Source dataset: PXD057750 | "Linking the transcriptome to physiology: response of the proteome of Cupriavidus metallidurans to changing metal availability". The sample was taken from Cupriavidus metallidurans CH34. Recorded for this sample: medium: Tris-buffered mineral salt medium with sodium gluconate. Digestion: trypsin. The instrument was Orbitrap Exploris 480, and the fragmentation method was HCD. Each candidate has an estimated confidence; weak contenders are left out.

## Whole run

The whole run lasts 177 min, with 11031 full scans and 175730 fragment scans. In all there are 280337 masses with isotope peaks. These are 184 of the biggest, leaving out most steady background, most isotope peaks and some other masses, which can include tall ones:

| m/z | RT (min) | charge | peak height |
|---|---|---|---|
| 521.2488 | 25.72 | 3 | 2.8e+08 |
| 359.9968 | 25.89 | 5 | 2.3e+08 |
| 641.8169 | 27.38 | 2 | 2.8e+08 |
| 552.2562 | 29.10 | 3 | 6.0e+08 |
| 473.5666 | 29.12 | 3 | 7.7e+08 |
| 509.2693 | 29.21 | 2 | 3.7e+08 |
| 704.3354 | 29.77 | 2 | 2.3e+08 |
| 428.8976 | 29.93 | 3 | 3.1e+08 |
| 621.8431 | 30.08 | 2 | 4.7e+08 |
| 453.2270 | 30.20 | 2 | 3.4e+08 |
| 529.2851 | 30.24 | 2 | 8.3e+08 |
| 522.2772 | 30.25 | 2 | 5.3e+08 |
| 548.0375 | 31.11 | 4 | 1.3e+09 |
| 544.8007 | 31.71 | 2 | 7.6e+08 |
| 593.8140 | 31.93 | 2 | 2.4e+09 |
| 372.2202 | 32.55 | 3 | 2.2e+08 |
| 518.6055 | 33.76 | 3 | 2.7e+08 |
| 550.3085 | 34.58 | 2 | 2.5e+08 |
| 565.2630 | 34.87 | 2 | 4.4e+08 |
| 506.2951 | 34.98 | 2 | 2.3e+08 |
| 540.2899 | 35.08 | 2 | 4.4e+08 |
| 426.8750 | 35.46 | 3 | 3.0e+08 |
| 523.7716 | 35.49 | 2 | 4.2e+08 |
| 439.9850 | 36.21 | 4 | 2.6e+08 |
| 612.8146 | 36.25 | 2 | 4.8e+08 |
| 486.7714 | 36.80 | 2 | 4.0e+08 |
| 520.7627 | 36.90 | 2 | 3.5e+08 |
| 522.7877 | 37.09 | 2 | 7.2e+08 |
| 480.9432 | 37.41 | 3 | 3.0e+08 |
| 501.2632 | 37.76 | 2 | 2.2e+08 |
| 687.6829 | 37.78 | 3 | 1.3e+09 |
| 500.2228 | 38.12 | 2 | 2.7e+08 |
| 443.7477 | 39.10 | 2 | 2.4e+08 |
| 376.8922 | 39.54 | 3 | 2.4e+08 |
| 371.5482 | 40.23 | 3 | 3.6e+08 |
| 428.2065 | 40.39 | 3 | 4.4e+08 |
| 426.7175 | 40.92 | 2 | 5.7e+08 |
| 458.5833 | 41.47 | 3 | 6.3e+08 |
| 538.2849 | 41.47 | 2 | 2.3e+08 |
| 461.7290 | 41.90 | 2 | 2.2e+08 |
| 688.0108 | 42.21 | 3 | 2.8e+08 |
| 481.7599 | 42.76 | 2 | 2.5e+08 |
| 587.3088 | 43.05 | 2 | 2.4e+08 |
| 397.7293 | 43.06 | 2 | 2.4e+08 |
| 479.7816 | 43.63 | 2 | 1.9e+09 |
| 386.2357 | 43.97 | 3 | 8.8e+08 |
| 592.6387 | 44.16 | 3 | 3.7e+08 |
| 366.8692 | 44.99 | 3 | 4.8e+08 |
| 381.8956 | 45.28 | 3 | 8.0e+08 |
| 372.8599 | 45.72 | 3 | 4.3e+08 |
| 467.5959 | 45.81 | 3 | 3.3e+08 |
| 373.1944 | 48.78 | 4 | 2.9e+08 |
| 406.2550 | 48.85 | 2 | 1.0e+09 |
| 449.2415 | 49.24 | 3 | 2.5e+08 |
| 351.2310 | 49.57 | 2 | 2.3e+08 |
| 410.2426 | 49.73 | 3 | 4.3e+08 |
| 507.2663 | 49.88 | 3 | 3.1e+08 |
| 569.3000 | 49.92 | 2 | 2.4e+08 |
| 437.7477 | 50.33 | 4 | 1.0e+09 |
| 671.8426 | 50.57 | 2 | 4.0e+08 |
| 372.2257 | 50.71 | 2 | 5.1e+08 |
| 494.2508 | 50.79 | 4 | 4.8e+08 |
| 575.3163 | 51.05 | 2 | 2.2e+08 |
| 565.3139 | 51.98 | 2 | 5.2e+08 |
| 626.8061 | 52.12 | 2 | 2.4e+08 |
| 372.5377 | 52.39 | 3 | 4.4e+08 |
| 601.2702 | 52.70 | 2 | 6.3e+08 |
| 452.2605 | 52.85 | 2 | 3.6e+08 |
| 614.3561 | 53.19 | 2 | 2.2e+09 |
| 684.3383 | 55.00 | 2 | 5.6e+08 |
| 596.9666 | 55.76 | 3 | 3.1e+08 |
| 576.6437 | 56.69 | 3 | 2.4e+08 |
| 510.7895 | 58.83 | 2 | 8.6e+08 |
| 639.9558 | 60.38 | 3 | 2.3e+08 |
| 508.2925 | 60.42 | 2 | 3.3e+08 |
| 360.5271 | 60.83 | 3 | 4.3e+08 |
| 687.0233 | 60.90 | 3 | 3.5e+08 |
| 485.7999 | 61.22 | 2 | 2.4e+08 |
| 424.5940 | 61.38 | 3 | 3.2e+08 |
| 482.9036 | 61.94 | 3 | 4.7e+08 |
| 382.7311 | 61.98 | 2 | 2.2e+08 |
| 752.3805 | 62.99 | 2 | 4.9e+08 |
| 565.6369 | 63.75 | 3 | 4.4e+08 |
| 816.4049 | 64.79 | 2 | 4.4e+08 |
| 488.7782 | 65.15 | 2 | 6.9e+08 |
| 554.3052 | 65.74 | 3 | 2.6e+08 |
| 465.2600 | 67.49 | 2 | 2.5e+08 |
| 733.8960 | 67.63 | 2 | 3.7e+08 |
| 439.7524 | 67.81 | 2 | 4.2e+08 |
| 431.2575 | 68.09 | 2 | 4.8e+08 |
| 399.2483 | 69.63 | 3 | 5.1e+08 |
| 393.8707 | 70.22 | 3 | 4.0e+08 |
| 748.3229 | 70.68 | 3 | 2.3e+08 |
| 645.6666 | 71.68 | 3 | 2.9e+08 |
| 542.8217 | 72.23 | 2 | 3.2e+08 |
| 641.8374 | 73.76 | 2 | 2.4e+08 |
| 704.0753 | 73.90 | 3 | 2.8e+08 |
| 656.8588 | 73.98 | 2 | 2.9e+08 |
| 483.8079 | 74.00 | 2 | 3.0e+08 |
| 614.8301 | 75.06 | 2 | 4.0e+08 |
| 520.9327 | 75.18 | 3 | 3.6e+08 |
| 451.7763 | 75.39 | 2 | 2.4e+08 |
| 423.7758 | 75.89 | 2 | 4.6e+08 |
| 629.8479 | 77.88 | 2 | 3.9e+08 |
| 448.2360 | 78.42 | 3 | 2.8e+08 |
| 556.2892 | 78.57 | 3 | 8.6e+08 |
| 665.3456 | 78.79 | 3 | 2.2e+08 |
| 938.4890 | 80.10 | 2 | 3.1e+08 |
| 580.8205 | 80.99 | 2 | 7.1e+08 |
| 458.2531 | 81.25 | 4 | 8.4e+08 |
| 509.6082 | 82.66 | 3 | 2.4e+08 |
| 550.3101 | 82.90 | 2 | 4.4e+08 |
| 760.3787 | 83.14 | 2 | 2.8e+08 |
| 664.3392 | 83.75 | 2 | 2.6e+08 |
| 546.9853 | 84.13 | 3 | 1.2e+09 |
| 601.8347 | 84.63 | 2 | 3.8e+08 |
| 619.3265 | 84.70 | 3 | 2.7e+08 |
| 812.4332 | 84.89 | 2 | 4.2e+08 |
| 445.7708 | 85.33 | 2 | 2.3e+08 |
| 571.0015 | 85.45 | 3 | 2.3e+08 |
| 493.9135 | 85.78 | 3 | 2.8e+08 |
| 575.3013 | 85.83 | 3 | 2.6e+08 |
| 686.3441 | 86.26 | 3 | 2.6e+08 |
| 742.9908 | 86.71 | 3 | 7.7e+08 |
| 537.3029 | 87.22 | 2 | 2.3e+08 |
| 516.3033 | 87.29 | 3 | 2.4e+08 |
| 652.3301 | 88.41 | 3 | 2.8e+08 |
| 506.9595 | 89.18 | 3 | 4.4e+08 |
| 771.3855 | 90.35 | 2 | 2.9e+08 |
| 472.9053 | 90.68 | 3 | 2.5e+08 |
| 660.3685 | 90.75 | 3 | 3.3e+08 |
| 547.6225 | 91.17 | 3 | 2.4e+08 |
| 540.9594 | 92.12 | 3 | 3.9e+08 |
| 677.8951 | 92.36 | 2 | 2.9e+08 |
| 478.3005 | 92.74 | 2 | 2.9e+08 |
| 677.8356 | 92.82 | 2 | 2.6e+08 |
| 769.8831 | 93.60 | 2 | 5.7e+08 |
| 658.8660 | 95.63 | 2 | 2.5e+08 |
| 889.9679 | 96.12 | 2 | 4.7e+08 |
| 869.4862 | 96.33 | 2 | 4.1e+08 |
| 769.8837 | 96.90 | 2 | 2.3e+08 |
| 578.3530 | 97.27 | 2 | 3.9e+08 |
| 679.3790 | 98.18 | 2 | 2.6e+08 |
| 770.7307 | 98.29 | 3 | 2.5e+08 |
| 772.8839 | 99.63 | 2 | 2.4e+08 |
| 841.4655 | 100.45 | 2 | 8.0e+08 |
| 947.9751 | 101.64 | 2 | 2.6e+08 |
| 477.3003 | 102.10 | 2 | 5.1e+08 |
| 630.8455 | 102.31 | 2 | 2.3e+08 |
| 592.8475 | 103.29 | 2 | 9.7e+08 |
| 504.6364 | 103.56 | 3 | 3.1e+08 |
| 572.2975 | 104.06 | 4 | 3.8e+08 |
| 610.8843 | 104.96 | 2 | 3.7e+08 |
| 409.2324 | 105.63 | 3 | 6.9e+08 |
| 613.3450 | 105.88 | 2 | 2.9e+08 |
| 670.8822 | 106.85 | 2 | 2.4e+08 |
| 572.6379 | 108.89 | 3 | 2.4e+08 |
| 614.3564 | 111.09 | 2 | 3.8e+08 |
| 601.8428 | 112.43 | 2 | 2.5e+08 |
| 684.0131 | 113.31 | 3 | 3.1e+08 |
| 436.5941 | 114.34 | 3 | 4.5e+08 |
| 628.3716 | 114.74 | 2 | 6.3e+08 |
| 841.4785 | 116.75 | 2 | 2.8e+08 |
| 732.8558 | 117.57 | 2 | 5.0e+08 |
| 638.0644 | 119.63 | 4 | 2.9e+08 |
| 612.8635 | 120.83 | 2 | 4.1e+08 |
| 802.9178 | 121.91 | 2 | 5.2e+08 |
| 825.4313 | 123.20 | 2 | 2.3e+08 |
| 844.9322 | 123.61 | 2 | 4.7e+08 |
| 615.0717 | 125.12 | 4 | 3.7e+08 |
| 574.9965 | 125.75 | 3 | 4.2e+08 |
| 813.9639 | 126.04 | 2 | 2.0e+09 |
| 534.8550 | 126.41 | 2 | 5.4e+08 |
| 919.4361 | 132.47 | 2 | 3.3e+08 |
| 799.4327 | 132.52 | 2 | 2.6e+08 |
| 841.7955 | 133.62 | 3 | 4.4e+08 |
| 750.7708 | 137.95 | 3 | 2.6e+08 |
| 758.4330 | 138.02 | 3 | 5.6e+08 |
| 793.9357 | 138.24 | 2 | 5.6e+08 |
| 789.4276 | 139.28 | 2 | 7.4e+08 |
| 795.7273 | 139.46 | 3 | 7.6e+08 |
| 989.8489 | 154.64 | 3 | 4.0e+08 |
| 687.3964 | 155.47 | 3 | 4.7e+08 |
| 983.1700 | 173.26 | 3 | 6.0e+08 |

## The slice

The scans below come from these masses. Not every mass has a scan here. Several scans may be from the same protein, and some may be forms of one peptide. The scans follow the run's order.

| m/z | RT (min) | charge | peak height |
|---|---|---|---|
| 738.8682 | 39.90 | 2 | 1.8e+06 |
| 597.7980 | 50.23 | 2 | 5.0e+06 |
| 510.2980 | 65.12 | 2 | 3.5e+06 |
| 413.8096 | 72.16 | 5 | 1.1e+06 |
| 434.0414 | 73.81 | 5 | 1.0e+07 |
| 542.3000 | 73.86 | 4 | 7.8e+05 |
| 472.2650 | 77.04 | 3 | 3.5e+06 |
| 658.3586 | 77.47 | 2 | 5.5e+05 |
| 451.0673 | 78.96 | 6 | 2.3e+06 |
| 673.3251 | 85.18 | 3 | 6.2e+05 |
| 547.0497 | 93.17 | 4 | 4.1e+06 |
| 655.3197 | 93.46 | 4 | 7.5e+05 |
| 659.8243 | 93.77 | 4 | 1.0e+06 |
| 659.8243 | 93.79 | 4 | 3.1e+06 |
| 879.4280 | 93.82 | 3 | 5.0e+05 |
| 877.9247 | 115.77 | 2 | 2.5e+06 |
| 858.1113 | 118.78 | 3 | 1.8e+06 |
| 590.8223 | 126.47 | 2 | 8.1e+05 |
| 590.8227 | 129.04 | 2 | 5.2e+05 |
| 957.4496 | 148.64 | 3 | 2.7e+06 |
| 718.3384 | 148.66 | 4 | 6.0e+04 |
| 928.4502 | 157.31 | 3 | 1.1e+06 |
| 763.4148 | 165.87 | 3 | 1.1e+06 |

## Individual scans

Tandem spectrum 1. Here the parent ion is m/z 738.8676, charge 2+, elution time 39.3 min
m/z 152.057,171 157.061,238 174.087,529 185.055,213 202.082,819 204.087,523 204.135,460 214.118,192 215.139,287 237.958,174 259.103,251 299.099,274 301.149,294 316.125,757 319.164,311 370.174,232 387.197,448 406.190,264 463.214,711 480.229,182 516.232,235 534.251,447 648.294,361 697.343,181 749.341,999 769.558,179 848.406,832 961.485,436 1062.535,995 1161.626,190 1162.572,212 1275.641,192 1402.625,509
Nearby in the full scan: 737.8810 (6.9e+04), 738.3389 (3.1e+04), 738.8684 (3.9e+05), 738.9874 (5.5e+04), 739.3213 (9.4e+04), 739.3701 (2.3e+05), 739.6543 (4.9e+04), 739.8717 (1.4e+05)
Explained peaks:
749.341 y8
1062.535 y11
848.406 y9
202.082 b2
316.125 b4
463.214 y5
174.087 a2
204.135 y2
534.251 y6
961.485 y10
648.294 y7
319.164 y3
301.149 y3-H2O
215.139 int(TL)
299.099 b4-NH3
406.190 y4
259.103 b3
516.232 b6
185.055 b2-NH3
214.118 int(GGV)
1275.641 y14
1161.626 y12
First choice: NSGGVTLVTNAGSN[+0.9840]GK (near certain)

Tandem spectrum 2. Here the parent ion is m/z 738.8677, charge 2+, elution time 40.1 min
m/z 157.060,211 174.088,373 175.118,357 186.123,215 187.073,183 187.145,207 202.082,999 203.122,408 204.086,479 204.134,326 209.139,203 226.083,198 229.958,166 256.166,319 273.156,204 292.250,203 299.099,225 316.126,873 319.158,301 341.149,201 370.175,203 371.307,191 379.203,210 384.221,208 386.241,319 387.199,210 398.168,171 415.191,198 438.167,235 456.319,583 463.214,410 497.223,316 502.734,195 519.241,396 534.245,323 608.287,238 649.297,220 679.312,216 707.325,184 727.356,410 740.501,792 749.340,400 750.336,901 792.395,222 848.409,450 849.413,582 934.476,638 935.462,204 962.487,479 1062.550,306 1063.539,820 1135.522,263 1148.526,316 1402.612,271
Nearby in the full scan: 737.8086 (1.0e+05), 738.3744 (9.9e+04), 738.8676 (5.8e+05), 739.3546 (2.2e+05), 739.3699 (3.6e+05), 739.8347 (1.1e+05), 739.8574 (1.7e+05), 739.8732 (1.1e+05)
The same precursor as scan 1. Recurring here: that scan's b4, y2, y3, y5, y6, y8, y9 and y11.
Explained peaks:
202.082 b2
316.126 b4
848.409 y9
463.214 y5
749.340 y8
174.088 a2
204.134 y2
534.245 y6
1062.550 y11
319.158 y3
299.099 b4-NH3
186.123 y2-H2O
387.199 a5
415.191 b5
398.168 b5-NH3
First choice: NSGGVTLVTNAGSN[+0.9840]GK (near certain)

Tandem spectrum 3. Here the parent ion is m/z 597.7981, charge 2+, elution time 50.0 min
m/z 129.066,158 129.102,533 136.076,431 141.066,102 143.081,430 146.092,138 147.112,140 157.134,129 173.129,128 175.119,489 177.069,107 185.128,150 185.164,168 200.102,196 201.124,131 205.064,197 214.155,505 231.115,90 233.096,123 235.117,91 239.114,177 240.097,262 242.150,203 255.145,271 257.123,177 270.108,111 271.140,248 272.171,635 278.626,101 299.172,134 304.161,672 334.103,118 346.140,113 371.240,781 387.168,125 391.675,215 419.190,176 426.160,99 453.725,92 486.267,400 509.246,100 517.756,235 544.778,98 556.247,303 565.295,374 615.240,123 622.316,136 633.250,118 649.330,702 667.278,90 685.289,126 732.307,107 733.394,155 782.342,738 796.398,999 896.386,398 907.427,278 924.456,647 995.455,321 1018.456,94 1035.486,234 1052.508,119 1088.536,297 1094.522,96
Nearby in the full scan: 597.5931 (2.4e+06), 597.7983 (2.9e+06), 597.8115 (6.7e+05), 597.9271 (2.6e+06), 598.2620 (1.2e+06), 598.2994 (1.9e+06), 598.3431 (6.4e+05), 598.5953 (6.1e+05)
Explained peaks:
796.398 y6
371.240 y3
649.330 y5
924.456 y7
272.171 y2
175.119 y1
136.076 imm. Y
143.081 b2
486.267 y4
907.427 y7-NH3
255.145 y2-NH3
271.140 b3
517.756 y8-H2O²⁺
1035.486 y8-NH3
200.102 int(AQ)
257.123 int(QQ)
1052.508 y8
453.725 y7-H2O²⁺
First choice: AAQQFYDVPR (near certain)
Probably mixed in: M[+15.9949]GEDFTVVNPEHDER, 3+, precursor 597.59. Ions: b2 205.064, y2 304.161, b3 334.103, y3 419.190, y4 556.247, y5 685.289, y6 782.342, y7 896.386, y8 995.455, y9 1094.522

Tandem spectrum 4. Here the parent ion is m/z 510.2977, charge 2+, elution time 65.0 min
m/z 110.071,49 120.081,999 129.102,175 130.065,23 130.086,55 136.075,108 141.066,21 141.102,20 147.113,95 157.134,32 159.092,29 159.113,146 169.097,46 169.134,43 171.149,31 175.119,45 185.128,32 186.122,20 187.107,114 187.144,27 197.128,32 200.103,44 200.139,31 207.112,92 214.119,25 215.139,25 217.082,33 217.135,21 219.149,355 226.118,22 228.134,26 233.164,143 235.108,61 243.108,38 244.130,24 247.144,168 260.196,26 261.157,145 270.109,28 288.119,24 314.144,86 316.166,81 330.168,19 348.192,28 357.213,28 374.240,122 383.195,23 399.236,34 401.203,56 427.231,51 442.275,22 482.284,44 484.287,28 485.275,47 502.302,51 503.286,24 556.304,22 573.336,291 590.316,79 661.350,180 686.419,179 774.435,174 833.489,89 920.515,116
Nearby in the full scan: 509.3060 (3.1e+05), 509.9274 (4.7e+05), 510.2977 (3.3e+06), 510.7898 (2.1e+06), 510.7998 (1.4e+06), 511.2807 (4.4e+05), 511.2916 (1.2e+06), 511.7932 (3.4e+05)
Explained peaks:
120.081 imm. F
573.336 y5
686.419 y6
129.102 y1-H2O
159.113 a2
374.240 y3
920.515 y8
187.107 b2
147.113 y1
207.112 int(SF-CO)
833.489 y7
314.144 int(AQN)
316.166 b3-H2O
235.108 int(SF)
130.086 y1-NH3
427.231 int(LAQN)
502.302 y4
485.275 y4-NH3
169.097 b2-H2O
200.103 int(AQ)
243.108 int(QN)
157.134 int(LA-CO)
185.128 int(LA)
200.139 int(NI-CO)
357.213 y3-NH3
348.192 int(SFL)
484.287 y4-H2O
228.134 int(NI)
260.196 y2
556.304 y5-NH3
First choice: VSFLAQNIK (near certain)
Probably mixed in: VFLASEINK, 2+, precursor 510.79. Ions: b2 247.144, y2 261.157, y4 503.286, y5 590.316, y6 661.350, y7 774.435

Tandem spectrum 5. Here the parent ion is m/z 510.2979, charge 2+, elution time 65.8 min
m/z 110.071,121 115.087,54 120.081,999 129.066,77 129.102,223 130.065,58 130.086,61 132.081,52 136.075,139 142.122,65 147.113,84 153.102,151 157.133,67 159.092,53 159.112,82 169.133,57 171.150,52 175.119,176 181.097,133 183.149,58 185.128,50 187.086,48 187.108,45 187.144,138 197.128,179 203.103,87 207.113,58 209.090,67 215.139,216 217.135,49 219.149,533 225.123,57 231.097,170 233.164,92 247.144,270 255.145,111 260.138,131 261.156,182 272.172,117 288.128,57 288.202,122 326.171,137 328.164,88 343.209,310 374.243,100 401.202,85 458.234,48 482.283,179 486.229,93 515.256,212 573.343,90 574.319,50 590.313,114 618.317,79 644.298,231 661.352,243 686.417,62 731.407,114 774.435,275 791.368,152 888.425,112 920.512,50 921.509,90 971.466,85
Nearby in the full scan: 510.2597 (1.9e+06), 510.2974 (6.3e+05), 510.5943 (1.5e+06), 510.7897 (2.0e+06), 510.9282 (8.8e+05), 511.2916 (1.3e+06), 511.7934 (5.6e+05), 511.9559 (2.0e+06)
Same precursor as scan 4. The peaks in common include that scan's b2, y1, y3, y5, y6 and y8.
Explained peaks:
120.081 imm. F
129.102 y1-H2O
374.243 y3
573.343 y5
147.113 y1
159.112 a2
686.417 y6
130.086 y1-NH3
920.512 y8
187.108 b2
First choice: VSFLAQNIK (near certain)
Probably mixed in: VFLASEINK, 2+, precursor 510.79. Ions: b2 247.144, y2 261.156, y5 590.313, y6 661.352, y7 774.435, y8 921.509

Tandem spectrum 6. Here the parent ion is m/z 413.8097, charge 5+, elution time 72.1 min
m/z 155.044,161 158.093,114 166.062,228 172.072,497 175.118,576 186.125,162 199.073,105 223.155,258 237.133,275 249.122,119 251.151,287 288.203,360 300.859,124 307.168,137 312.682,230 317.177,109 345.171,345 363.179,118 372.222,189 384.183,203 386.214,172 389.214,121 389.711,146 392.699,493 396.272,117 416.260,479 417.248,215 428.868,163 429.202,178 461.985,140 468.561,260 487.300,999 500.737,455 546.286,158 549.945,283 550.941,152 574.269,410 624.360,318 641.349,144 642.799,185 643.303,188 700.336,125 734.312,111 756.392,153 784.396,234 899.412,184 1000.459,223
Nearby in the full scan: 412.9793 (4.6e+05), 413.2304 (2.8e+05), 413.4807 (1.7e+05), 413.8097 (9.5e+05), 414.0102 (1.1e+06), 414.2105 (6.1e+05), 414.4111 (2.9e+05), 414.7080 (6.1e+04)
Explained peaks:
487.300 y4
175.118 y1
172.072 int(GN)
392.699 y6²⁺
416.260 y3
500.737 y8²⁺
574.269 y9²⁺
288.203 y2
624.360 y5
251.151 int(HL)
549.945 y13³⁺
237.133 int(VH)
223.155 int(HL-CO)
784.396 y6
312.682 y5²⁺
1000.459 y8
384.183 y6-NH3²⁺
643.303 y10²⁺+i
642.799 y10²⁺
899.412 y7
429.202 y10³⁺+i
428.868 y10³⁺
249.122 int(FT)
158.093 y1-NH3
First choice: FGNVHLLHFTDC[+57.0215]HAQLR (near certain)

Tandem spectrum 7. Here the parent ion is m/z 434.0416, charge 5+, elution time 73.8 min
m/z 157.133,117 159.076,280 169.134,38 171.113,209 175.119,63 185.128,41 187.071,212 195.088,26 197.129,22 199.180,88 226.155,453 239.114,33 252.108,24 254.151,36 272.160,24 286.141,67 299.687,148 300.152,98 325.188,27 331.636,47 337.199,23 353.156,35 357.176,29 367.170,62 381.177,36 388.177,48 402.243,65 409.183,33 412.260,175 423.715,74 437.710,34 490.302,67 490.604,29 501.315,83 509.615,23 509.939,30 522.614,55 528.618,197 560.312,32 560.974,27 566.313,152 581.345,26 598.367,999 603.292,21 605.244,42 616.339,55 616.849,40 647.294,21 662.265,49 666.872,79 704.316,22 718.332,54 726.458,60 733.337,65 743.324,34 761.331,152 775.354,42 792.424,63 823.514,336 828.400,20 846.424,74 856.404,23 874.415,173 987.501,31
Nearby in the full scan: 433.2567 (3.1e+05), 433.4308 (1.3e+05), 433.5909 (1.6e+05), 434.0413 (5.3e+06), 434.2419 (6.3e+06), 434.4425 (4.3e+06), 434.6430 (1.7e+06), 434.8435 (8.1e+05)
Explained peaks:
598.367 y5
226.155 int(PK)
823.514 y7
159.076 int(DA-CO)
187.071 int(DA)
171.113 b2
528.618 y15³⁺
412.260 y7²⁺
566.313 y16³⁺
299.687 y5²⁺
157.133 int(AI-CO)
501.315 y4
666.872 y12²⁺
490.302 y9²⁺
286.141 b3
402.243 y3
175.119 y1
792.424 y15²⁺
726.458 y6
185.128 int(AI)
169.134 int(VP-CO)
254.151 int(GVP)
353.156 int(GGHT)
409.183 int(HDGV)
239.114 int(HT)
357.176 b4
490.604 y13³⁺
325.188 int(PVQ)
581.345 y5-NH3
195.088 int(GH)
252.108 int(GGH)
509.615 y14³⁺
197.129 int(VP)
First choice: GLDAILGGHTHDGVPKPVQVR (near certain)

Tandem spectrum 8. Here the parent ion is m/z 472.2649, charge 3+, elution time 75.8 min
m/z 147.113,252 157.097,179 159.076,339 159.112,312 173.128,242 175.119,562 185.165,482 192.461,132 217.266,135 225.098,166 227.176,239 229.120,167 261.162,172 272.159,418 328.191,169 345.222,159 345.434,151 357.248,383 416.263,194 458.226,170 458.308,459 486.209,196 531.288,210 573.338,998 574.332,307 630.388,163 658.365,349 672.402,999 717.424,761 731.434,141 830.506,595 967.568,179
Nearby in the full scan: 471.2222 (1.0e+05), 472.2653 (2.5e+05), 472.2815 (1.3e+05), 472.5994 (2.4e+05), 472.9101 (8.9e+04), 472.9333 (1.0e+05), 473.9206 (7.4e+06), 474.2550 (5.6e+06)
Explained peaks:
717.424 y6
830.506 y7
175.119 y1
658.365 y12²⁺
416.263 y3
157.097 b2
967.568 y8
630.388 y5
First choice: VGGFSHLSTLIQR (near certain)

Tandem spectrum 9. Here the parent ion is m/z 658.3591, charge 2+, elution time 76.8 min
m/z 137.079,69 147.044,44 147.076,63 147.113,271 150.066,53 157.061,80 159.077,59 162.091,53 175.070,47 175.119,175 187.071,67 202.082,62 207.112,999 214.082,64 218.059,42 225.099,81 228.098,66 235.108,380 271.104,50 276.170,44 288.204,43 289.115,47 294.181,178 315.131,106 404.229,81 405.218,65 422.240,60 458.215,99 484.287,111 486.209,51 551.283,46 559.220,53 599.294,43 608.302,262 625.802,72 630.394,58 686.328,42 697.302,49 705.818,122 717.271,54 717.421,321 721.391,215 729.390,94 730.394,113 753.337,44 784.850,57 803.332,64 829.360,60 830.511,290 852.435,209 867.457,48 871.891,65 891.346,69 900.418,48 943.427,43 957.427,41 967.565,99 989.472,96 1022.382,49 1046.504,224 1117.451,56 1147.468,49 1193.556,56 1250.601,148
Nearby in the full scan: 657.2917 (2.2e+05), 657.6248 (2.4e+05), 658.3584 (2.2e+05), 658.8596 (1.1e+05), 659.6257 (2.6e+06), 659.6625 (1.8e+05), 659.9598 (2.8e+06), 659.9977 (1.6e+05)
Compared with scan 8, the neutral mass is about 99.07 Da lighter. Recurring here: scan 8's y1, y5, y6, y7 and y8.
Explained peaks:
717.421 y6
830.511 y7
175.119 y1
484.287 y8²⁺
458.215 a5
967.565 y8
630.394 y5
486.209 b5
599.294 b6
686.328 b7
First choice: GGFSHLSTLIQR (very likely)

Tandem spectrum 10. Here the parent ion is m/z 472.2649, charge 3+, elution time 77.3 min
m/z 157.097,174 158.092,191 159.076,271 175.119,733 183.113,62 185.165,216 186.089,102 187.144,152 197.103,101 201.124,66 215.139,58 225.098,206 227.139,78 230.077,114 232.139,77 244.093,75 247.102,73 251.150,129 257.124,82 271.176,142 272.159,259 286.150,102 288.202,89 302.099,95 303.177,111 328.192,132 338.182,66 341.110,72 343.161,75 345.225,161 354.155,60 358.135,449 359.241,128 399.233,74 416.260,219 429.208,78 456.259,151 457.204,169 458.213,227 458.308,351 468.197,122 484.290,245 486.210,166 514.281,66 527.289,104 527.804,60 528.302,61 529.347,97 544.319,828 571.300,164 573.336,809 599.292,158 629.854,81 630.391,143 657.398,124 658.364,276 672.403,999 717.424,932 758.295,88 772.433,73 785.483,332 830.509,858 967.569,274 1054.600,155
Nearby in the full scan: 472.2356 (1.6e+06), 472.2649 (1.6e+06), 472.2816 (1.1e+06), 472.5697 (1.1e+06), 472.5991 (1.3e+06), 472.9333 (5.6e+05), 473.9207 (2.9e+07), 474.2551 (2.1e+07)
The same precursor as scan 8, but 2 min later. Recurring here: scan 8's b2, y1, y3, y5, y6, y7, y8 and y12²⁺.
Explained peaks:
717.424 y6
830.509 y7
175.119 y1
658.364 y12²⁺
967.569 y8
484.290 y8²⁺
416.260 y3
158.092 y1-NH3
157.097 b2
1054.600 y9
630.391 y5
303.177 y2
286.150 y2-NH3
529.347 y4
629.854 y11²⁺
399.233 y3-NH3
338.182 int(SHL)
528.302 y9²⁺+i
527.804 y9²⁺
First choice: VGGFSHLSTLIQR (near certain)
Probably mixed in: NDQVDADIANALR, 3+, precursor 472.24. Ions: b2 230.077, y2 288.202, b3 358.135, y3 359.241, b4 457.204, y5 544.319, b7 758.295, y7 772.433

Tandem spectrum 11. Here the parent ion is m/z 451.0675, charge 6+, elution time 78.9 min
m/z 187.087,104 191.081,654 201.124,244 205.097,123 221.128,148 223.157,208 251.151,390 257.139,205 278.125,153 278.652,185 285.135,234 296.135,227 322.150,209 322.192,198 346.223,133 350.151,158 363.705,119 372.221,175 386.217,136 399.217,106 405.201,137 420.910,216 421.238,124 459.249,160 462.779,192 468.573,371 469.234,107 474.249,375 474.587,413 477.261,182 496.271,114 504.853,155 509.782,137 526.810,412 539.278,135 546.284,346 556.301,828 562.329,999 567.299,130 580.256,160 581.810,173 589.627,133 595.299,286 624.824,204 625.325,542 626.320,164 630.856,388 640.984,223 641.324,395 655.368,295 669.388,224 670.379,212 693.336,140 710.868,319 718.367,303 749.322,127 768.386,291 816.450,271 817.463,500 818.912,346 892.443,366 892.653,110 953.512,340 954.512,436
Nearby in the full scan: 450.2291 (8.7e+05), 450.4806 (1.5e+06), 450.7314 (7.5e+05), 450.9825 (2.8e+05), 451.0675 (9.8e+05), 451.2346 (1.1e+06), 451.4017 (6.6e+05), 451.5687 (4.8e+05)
Against scan 6, the neutral mass is about 636.35 Da heavier. Moved by the same mass, divided by the ion's charge: scan 6's y5²⁺ to 630.856 (y10²⁺ here), y6²⁺ to 710.868 (y11²⁺ here), y8²⁺ to 818.912 (y13²⁺ here), y9²⁺ to 892.443 (y14²⁺ here), y10³⁺ to 640.984 (y15³⁺ here).
Explained peaks:
562.329 y9²⁺
474.587 y11³⁺+i
526.810 y8²⁺
641.324 b11²⁺
630.856 y10²⁺
474.249 y11³⁺
892.443 y14²⁺
818.912 y13²⁺
710.868 y11²⁺
655.368 y5
768.386 y12²⁺
595.299 y14³⁺
640.984 y15³⁺
420.910 y10³⁺
322.192 y2
462.779 y7²⁺
459.249 y3
205.097 b2
187.087 b2-H2O
First choice: FGNVHLLHFTDC[+57.0215]HAQLRPVHFR (near certain)
Probably mixed in: SIYWSAHHFIPHFR, 4+, precursor 450.23. Ions: b2 201.124, y4 556.301, y5 669.388, y6 816.450, y7 953.512

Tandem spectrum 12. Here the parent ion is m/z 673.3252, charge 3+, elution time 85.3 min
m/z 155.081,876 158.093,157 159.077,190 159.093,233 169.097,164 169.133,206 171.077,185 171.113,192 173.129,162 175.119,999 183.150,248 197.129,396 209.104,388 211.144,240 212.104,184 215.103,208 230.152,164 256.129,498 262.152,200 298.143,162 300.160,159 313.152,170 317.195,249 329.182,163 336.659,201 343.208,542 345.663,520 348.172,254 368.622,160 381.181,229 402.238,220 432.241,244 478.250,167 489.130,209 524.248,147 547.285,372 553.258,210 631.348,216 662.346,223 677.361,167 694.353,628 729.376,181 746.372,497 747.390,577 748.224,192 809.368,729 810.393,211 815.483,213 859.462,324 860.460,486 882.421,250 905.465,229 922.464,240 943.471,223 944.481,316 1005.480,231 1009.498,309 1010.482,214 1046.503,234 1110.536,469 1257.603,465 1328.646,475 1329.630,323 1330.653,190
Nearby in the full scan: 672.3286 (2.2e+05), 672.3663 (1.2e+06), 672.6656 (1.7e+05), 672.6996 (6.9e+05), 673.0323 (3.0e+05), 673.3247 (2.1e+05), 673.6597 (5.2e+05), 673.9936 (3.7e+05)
Explained peaks:
175.119 y1
155.081 b2
809.368 y7
694.353 y6
345.663 b7²⁺
256.129 b3
1328.646 y12
1110.536 y10
1257.603 y11
547.285 y5
1009.498 y9
317.195 y3
922.464 y8
381.181 b8²⁺
553.258 b6
336.659 b7-H2O²⁺
158.093 y1-NH3
First choice: PGTPEAHAFTSLDFTEAAR (near certain)

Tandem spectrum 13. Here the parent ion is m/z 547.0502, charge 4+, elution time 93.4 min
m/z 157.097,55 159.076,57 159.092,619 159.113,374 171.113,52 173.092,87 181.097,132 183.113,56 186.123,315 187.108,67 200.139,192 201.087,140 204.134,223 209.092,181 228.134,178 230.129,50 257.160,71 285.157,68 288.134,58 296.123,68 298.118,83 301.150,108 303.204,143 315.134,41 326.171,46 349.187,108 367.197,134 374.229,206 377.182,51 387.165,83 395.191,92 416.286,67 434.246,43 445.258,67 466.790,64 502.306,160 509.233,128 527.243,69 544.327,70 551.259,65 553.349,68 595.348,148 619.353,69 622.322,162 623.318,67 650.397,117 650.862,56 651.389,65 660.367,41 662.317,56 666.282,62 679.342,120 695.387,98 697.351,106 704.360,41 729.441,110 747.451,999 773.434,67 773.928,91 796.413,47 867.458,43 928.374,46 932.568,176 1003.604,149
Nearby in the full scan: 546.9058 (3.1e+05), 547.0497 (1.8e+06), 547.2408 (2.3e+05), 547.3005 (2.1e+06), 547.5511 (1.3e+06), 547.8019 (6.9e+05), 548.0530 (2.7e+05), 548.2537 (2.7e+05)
Explained peaks:
747.451 y7
159.092 imm. W
186.123 y2-H2O
204.134 y2
374.229 y7²⁺
200.139 int(NL-CO)
209.092 b2-H2O
228.134 int(NL)
932.568 y9
622.322 b6-H2O
502.306 y10²⁺
1003.604 y10
595.348 y11²⁺
303.204 y3
201.087 int(AE)
509.233 b5-H2O
679.342 b7-H2O
650.397 y6
301.150 int(SVN)
697.351 b7
695.387 y13²⁺
395.191 b4-H2O
173.092 int(AE-CO)
387.165 int(AEW)
257.160 int(AGK)
544.327 int(PPHLV)
527.243 b5
285.157 int(NLG)
553.349 y5
296.123 b3-H2O
416.286 y4
773.434 y15²⁺
187.108 y2-NH3
445.258 int(PPHL)
466.790 y9²⁺
650.862 y12-H2O²⁺
157.097 int(GV)
171.113 int(LG)
796.413 b8
867.458 b9
First choice: EPSVNLGVAEWAGKPPHLVGK (near certain)

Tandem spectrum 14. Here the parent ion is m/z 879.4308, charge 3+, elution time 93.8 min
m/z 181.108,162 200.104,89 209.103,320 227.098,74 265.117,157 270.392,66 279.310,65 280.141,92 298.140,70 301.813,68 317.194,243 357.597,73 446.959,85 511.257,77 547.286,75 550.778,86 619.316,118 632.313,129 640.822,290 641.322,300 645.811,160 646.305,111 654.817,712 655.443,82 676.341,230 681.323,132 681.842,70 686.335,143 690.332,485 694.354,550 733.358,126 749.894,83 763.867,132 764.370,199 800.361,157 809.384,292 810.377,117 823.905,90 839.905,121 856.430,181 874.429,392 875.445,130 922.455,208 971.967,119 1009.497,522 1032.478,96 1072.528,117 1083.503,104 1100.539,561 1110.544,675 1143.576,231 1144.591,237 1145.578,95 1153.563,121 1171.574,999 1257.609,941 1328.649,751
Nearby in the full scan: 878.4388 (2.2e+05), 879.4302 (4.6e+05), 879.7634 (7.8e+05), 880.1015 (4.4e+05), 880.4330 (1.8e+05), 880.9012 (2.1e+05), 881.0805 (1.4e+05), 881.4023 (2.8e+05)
Compared with scan 12, the neutral mass is about 618.32 Da heavier. Shared peaks include scan 12's y5, y6, y7, y8, y9, y10, y11 and y12. Shifted by that mass, divided by the ion's charge: that scan's b3 to 874.429 (b8 here), b6 to 1171.574 (b11 here), b7²⁺ to 654.817 (b12²⁺ here), b8²⁺ to 690.332 (b13²⁺ here).
Explained peaks:
1171.574 b11
1257.609 y11
1328.649 y12
654.817 b12²⁺
1110.544 y10
1100.539 b10
694.354 y6
1009.497 y9
690.332 b13²⁺
874.429 b8
209.103 int(AH)
809.384 y7
317.194 y3
1143.576 a11
676.341 y6-H2O
922.455 y8
764.370 b14²⁺+i
856.430 b8-H2O
181.108 int(AH-CO)
645.811 b12-H2O²⁺
265.117 a2
763.867 b14²⁺
681.323 b13-H2O²⁺
733.358 y13²⁺
1153.563 b11-H2O
971.967 b18²⁺
619.316 b5
646.305 b12-NH3²⁺
1083.503 b10-NH3
280.141 int(AHA)
550.778 b10²⁺
547.286 y5
298.140 int(PEA)
First choice: EYGIRPGTPEAHAFTSLDFTEAAR (near certain)

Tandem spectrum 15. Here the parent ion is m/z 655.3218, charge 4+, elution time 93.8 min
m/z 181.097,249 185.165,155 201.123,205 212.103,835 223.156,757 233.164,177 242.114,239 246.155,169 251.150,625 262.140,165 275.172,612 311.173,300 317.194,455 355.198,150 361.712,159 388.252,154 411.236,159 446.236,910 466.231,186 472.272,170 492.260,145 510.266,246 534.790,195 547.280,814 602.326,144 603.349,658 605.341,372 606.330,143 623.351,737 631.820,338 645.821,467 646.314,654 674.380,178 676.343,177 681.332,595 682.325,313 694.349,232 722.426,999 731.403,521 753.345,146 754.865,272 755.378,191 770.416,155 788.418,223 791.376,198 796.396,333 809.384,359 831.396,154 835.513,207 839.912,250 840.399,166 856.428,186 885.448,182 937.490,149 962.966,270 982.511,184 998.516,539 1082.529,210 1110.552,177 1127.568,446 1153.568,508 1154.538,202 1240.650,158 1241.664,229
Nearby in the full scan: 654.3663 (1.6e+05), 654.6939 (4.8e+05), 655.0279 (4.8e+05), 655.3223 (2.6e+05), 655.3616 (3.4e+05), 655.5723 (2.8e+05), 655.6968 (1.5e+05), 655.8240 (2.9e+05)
Explained peaks:
446.236 y4
547.280 y5
681.332 b13²⁺
1153.568 b11
645.821 b12²⁺
317.194 y3
809.384 y7
796.396 b15-H2O²⁺
754.865 b14²⁺
962.966 b18²⁺
839.912 b16-H2O²⁺
694.349 y6
1082.529 b10
791.376 y7-H2O
755.378 b7
856.428 b8
1110.552 y10
676.343 y6-H2O
246.155 y2
840.399 b16-NH3²⁺
First choice: [-18.0106]-EYGIRPGTPEAHAFTSLDFTEAAR (toss-up)

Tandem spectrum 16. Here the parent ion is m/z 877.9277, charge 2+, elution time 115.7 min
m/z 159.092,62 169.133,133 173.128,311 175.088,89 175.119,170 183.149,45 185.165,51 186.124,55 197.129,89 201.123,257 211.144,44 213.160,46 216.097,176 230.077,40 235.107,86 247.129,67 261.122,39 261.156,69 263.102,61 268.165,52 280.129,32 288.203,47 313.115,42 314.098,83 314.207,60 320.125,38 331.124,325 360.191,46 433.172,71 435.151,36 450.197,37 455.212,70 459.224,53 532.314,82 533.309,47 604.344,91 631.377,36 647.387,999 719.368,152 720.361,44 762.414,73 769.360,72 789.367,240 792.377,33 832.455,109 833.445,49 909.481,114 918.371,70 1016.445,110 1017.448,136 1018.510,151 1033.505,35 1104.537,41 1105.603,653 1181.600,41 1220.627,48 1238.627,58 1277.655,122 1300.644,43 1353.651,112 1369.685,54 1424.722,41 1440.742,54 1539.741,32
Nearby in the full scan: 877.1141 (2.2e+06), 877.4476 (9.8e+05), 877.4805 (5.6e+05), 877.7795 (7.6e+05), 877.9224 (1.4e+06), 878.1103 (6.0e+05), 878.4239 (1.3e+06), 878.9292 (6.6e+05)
Explained peaks:
647.387 y5
1105.603 y9
331.124 b3
216.097 b2
175.119 y1
169.133 int(PV-CO)
1277.655 y11
909.481 y7
197.129 int(PV)
235.107 int(DF-CO)
314.098 b3-NH3
762.414 y6
263.102 int(DF)
459.224 int(DPVF)
185.165 int(VI-CO)
1220.627 y10
533.309 y4-NH3
288.203 y2
213.160 int(VI)
360.191 int(PYV)
313.115 b3-H2O
1424.722 y12
230.077 int(ND)
261.122 int(PY)
320.125 int(DFG)
435.151 int(DFGD)
1539.741 y13
First choice: TNDFGDPVFDPYVIR (very likely)

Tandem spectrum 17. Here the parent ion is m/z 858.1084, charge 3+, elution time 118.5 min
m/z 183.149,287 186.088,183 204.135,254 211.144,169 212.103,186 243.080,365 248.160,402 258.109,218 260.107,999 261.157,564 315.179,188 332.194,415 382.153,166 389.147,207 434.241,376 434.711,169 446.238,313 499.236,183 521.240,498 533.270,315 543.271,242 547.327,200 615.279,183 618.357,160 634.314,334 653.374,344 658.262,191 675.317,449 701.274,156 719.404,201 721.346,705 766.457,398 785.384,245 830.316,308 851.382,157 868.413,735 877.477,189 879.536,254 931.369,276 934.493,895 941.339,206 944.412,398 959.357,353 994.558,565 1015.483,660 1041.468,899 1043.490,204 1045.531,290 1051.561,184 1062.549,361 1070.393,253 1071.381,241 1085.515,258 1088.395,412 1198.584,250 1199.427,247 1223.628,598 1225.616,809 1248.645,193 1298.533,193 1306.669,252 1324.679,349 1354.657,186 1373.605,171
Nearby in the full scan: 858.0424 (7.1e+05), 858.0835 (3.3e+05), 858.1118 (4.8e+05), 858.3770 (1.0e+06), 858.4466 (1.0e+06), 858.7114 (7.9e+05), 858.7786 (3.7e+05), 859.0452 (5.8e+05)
Explained peaks:
934.493 y9
1223.628 b13
994.558 b10
248.160 y2
766.457 b8
434.241 y3
1062.549 y10
1324.679 b14
653.374 b7
1045.531 y10-NH3
879.536 b9
1306.669 b14-H2O
719.404 y6
547.327 y4
1248.645 y11
877.477 y8
315.179 b3
618.357 y5
First choice: ASRPGALLLDGGDTWQGSATALWTK (near certain)

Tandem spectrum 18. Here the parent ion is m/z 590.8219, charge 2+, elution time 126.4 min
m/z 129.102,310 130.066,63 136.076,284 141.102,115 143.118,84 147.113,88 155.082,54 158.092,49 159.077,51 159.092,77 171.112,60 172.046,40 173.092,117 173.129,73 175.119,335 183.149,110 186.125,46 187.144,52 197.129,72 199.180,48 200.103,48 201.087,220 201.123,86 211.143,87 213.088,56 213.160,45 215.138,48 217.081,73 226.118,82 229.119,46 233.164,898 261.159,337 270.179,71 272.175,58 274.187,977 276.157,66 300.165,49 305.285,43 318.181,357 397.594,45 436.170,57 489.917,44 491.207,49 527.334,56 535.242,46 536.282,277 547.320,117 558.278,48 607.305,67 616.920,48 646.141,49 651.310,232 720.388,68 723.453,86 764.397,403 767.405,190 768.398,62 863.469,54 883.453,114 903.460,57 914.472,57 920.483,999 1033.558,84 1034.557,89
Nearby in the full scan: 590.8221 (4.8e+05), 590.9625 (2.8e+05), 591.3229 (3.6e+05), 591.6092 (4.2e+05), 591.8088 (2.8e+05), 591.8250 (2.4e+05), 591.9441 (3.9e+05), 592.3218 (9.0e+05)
Explained peaks:
920.483 y8
274.187 y2
233.164 a2
764.397 y6
318.181 b3
261.159 b2
175.119 y1
536.282 y4
651.310 y5
1034.557 y9+i
201.123 int(LD-CO)
1033.558 y9
143.118 int(LG-CO)
270.179 int(LGV)
171.112 int(LG)
903.460 y8-NH3
863.469 y7
158.092 y1-NH3
229.119 int(LD)
213.160 int(VL)
First choice: FLGVLDFDVR (near certain)

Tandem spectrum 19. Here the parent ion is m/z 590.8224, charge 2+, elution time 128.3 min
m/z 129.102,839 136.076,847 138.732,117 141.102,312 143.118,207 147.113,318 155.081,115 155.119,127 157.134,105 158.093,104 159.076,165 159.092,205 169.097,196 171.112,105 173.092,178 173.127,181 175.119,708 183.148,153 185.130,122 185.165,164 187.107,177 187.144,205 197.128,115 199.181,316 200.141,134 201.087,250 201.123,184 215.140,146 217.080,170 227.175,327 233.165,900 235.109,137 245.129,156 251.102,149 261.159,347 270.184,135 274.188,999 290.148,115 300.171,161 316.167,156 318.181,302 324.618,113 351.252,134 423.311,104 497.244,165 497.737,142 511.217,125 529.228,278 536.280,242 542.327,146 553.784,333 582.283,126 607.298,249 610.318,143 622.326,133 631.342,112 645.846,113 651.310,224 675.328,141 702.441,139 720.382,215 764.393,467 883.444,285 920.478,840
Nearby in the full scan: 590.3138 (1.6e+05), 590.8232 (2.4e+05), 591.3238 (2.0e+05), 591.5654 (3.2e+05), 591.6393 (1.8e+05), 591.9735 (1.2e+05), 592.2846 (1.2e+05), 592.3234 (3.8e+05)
The same precursor as scan 18, but 2 min later. Shared peaks include that scan's b2, b3, y1, y2, y4, y5, y6 and y8.
Explained peaks:
274.188 y2
233.165 a2
920.478 y8
175.119 y1
764.393 y6
261.159 b2
318.181 b3
536.280 y4
651.310 y5
300.171 b3-H2O
158.093 y1-NH3
First choice: FLGVLDFDVR (near certain)

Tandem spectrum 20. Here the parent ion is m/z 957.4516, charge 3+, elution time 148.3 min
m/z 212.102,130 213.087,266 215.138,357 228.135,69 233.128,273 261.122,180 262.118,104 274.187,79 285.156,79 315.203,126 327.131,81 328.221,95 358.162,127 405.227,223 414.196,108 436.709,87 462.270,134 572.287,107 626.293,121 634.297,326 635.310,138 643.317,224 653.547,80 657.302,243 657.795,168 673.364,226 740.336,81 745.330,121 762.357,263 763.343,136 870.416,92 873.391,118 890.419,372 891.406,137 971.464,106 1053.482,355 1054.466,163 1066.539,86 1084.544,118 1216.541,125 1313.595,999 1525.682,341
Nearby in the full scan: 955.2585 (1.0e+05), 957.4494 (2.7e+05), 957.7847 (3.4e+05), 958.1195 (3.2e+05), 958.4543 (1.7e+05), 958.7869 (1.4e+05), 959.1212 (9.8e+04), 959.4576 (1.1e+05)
Explained peaks:
1313.595 y11
890.419 y8
215.138 b2
1053.482 y9
1525.682 y13
634.297 y6
233.128 int(PY-CO)
213.087 int(PD)
762.357 y7
657.302 y11²⁺
405.227 y3
261.122 int(PY)
763.343 y13²⁺
212.102 int(NP)
358.162 int(LED)
1216.541 y10
745.330 y7-NH3
873.391 y8-NH3
1084.544 b10
414.196 int(ADNL)
572.287 b5
971.464 b9
262.118 int(FN)
328.221 b3
436.709 y8-H2O²⁺
1066.539 b10-H2O
327.131 int(YY)
274.187 y2
228.135 int(NL)
First choice: TILEDVADNLFNPDPYYQQGGDMVR (near certain)

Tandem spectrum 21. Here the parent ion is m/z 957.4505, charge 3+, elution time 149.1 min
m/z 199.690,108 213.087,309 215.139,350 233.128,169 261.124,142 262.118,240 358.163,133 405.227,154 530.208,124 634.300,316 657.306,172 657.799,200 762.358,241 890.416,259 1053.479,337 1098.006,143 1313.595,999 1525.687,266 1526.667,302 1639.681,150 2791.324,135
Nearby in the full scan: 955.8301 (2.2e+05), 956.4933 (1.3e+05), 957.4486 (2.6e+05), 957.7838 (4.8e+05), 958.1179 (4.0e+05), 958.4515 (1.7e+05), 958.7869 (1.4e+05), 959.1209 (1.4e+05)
Same precursor as scan 20. The peaks in common include that scan's y3, y6, y7, y8, y9, y11, y11²⁺ and y13.
Explained peaks:
1313.595 y11
215.139 b2
1053.479 y9
634.300 y6
213.087 int(PD)
1525.687 y13
890.416 y8
762.358 y7
262.118 int(FN)
657.306 y11²⁺
233.128 int(PY-CO)
405.227 y3
261.124 int(PY)
358.163 int(LED)
First choice: TILEDVADNLFNPDPYYQQGGDMVR (very likely)

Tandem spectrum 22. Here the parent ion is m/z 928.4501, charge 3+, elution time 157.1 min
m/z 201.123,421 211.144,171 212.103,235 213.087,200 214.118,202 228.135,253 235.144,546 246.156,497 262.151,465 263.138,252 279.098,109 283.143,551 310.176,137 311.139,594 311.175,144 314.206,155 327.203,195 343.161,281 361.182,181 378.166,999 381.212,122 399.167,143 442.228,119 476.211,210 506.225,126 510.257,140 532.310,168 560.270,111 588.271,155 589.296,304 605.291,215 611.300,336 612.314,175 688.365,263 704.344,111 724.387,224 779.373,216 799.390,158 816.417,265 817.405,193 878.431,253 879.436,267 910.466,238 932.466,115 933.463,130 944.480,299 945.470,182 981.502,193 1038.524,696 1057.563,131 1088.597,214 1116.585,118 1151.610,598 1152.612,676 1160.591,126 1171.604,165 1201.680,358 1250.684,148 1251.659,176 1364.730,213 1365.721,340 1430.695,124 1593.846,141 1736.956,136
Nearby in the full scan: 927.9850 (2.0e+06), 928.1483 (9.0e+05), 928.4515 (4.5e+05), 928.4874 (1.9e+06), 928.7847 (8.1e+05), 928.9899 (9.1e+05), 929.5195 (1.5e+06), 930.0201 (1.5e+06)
Explained peaks:
311.139 b2
283.143 a2
246.156 y2
589.296 y5
944.480 y8
816.417 y7
688.365 y6
779.373 y13²⁺
476.211 y4
361.182 y3
1171.604 y10
799.390 y7-NH3
399.167 int(PDW)
1057.563 y9
First choice: YFVPDWTFGIQEENLQQVIDDAR (near certain)

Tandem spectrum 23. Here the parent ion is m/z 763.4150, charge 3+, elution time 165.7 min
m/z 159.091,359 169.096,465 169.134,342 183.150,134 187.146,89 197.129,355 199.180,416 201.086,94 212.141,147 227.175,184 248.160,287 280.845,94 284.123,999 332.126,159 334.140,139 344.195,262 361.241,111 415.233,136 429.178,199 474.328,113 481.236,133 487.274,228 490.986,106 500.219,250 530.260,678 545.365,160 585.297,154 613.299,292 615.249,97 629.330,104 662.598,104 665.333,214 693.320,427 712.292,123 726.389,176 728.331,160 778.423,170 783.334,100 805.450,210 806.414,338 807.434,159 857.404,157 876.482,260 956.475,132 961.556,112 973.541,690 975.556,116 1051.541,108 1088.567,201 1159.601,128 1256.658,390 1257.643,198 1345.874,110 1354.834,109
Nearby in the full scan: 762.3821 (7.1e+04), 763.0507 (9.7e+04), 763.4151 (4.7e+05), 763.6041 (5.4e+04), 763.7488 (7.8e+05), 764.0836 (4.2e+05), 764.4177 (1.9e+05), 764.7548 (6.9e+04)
Explained peaks:
284.123 int(PAD)
973.541 y9
530.260 int(PVFAD)
693.320 int(PVFADY)
199.180 a2
1256.658 y12
613.299 int(PAMEAL)
248.160 y2
344.195 int(PVF)
876.482 y8
500.219 int(PAMEA)
487.274 y9²⁺
805.450 y7
1088.567 y10
429.178 int(PAME)
227.175 b2
545.365 y5
332.126 int(AME)
334.140 int(FAD)
415.233 int(PVFA)
1159.601 y11
474.328 y4
361.241 y3
First choice: LLPVFADYLPADPAMEALITK (near certain)

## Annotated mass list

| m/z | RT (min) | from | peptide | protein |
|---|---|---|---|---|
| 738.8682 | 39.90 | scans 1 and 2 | NSGGVTLVTNAGSN[+0.9840]GK | soxB |
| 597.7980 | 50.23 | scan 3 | AAQQFYDVPR | soxB |
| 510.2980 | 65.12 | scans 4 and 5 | VSFLAQNIK | soxB |
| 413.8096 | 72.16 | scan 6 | FGNVHLLHFTDC[+57.0215]HAQLR | soxB |
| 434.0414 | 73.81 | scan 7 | GLDAILGGHTHDGVPKPVQVR | soxB |
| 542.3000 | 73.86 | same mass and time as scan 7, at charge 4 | GLDAILGGHTHDGVPKPVQVR | soxB |
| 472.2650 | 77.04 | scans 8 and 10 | VGGFSHLSTLIQR | soxB |
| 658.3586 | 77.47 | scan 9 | GGFSHLSTLIQR | soxB |
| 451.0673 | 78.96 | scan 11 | FGNVHLLHFTDC[+57.0215]HAQLRPVHFR | soxB |
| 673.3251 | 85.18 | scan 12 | PGTPEAHAFTSLDFTEAAR | soxB |
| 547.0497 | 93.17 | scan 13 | EPSVNLGVAEWAGKPPHLVGK | soxB |
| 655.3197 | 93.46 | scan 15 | [-18.0106]-EYGIRPGTPEAHAFTSLDFTEAAR (only a guess) | soxB, if the peptide is right |
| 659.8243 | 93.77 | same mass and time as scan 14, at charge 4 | EYGIRPGTPEAHAFTSLDFTEAAR | soxB |
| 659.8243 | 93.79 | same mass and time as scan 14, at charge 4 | EYGIRPGTPEAHAFTSLDFTEAAR | soxB |
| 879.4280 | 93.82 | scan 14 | EYGIRPGTPEAHAFTSLDFTEAAR | soxB |
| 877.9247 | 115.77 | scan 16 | TNDFGDPVFDPYVIR | soxB |
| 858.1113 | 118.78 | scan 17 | ASRPGALLLDGGDTWQGSATALWTK | soxB |
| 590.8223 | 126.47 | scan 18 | FLGVLDFDVR | soxB |
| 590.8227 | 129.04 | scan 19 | FLGVLDFDVR | soxB |
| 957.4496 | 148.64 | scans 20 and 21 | TILEDVADNLFNPDPYYQQGGDMVR | soxB |
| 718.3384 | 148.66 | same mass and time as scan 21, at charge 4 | TILEDVADNLFNPDPYYQQGGDMVR | soxB |
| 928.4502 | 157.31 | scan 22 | YFVPDWTFGIQEENLQQVIDDAR | soxB |
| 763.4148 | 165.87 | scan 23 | LLPVFADYLPADPAMEALITK | soxB |

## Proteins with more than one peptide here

- Scans 1, 2, 3, 4, 5, 6, 7, 8, 9, 10, 11, 12, 13, 14, 16, 17, 18, 19, 20, 21, 22 and 23: 17 peptides of Sulfur/thiosulfate oxidation protein SoxB (soxB, Q1LHT7). These scans cover residues 30-82, 87-110, 115-127, 130-154, 195-218, 242-264, 291-337, 348-368 and 460-484 of its 574 residues. Scan 15 may belong here too.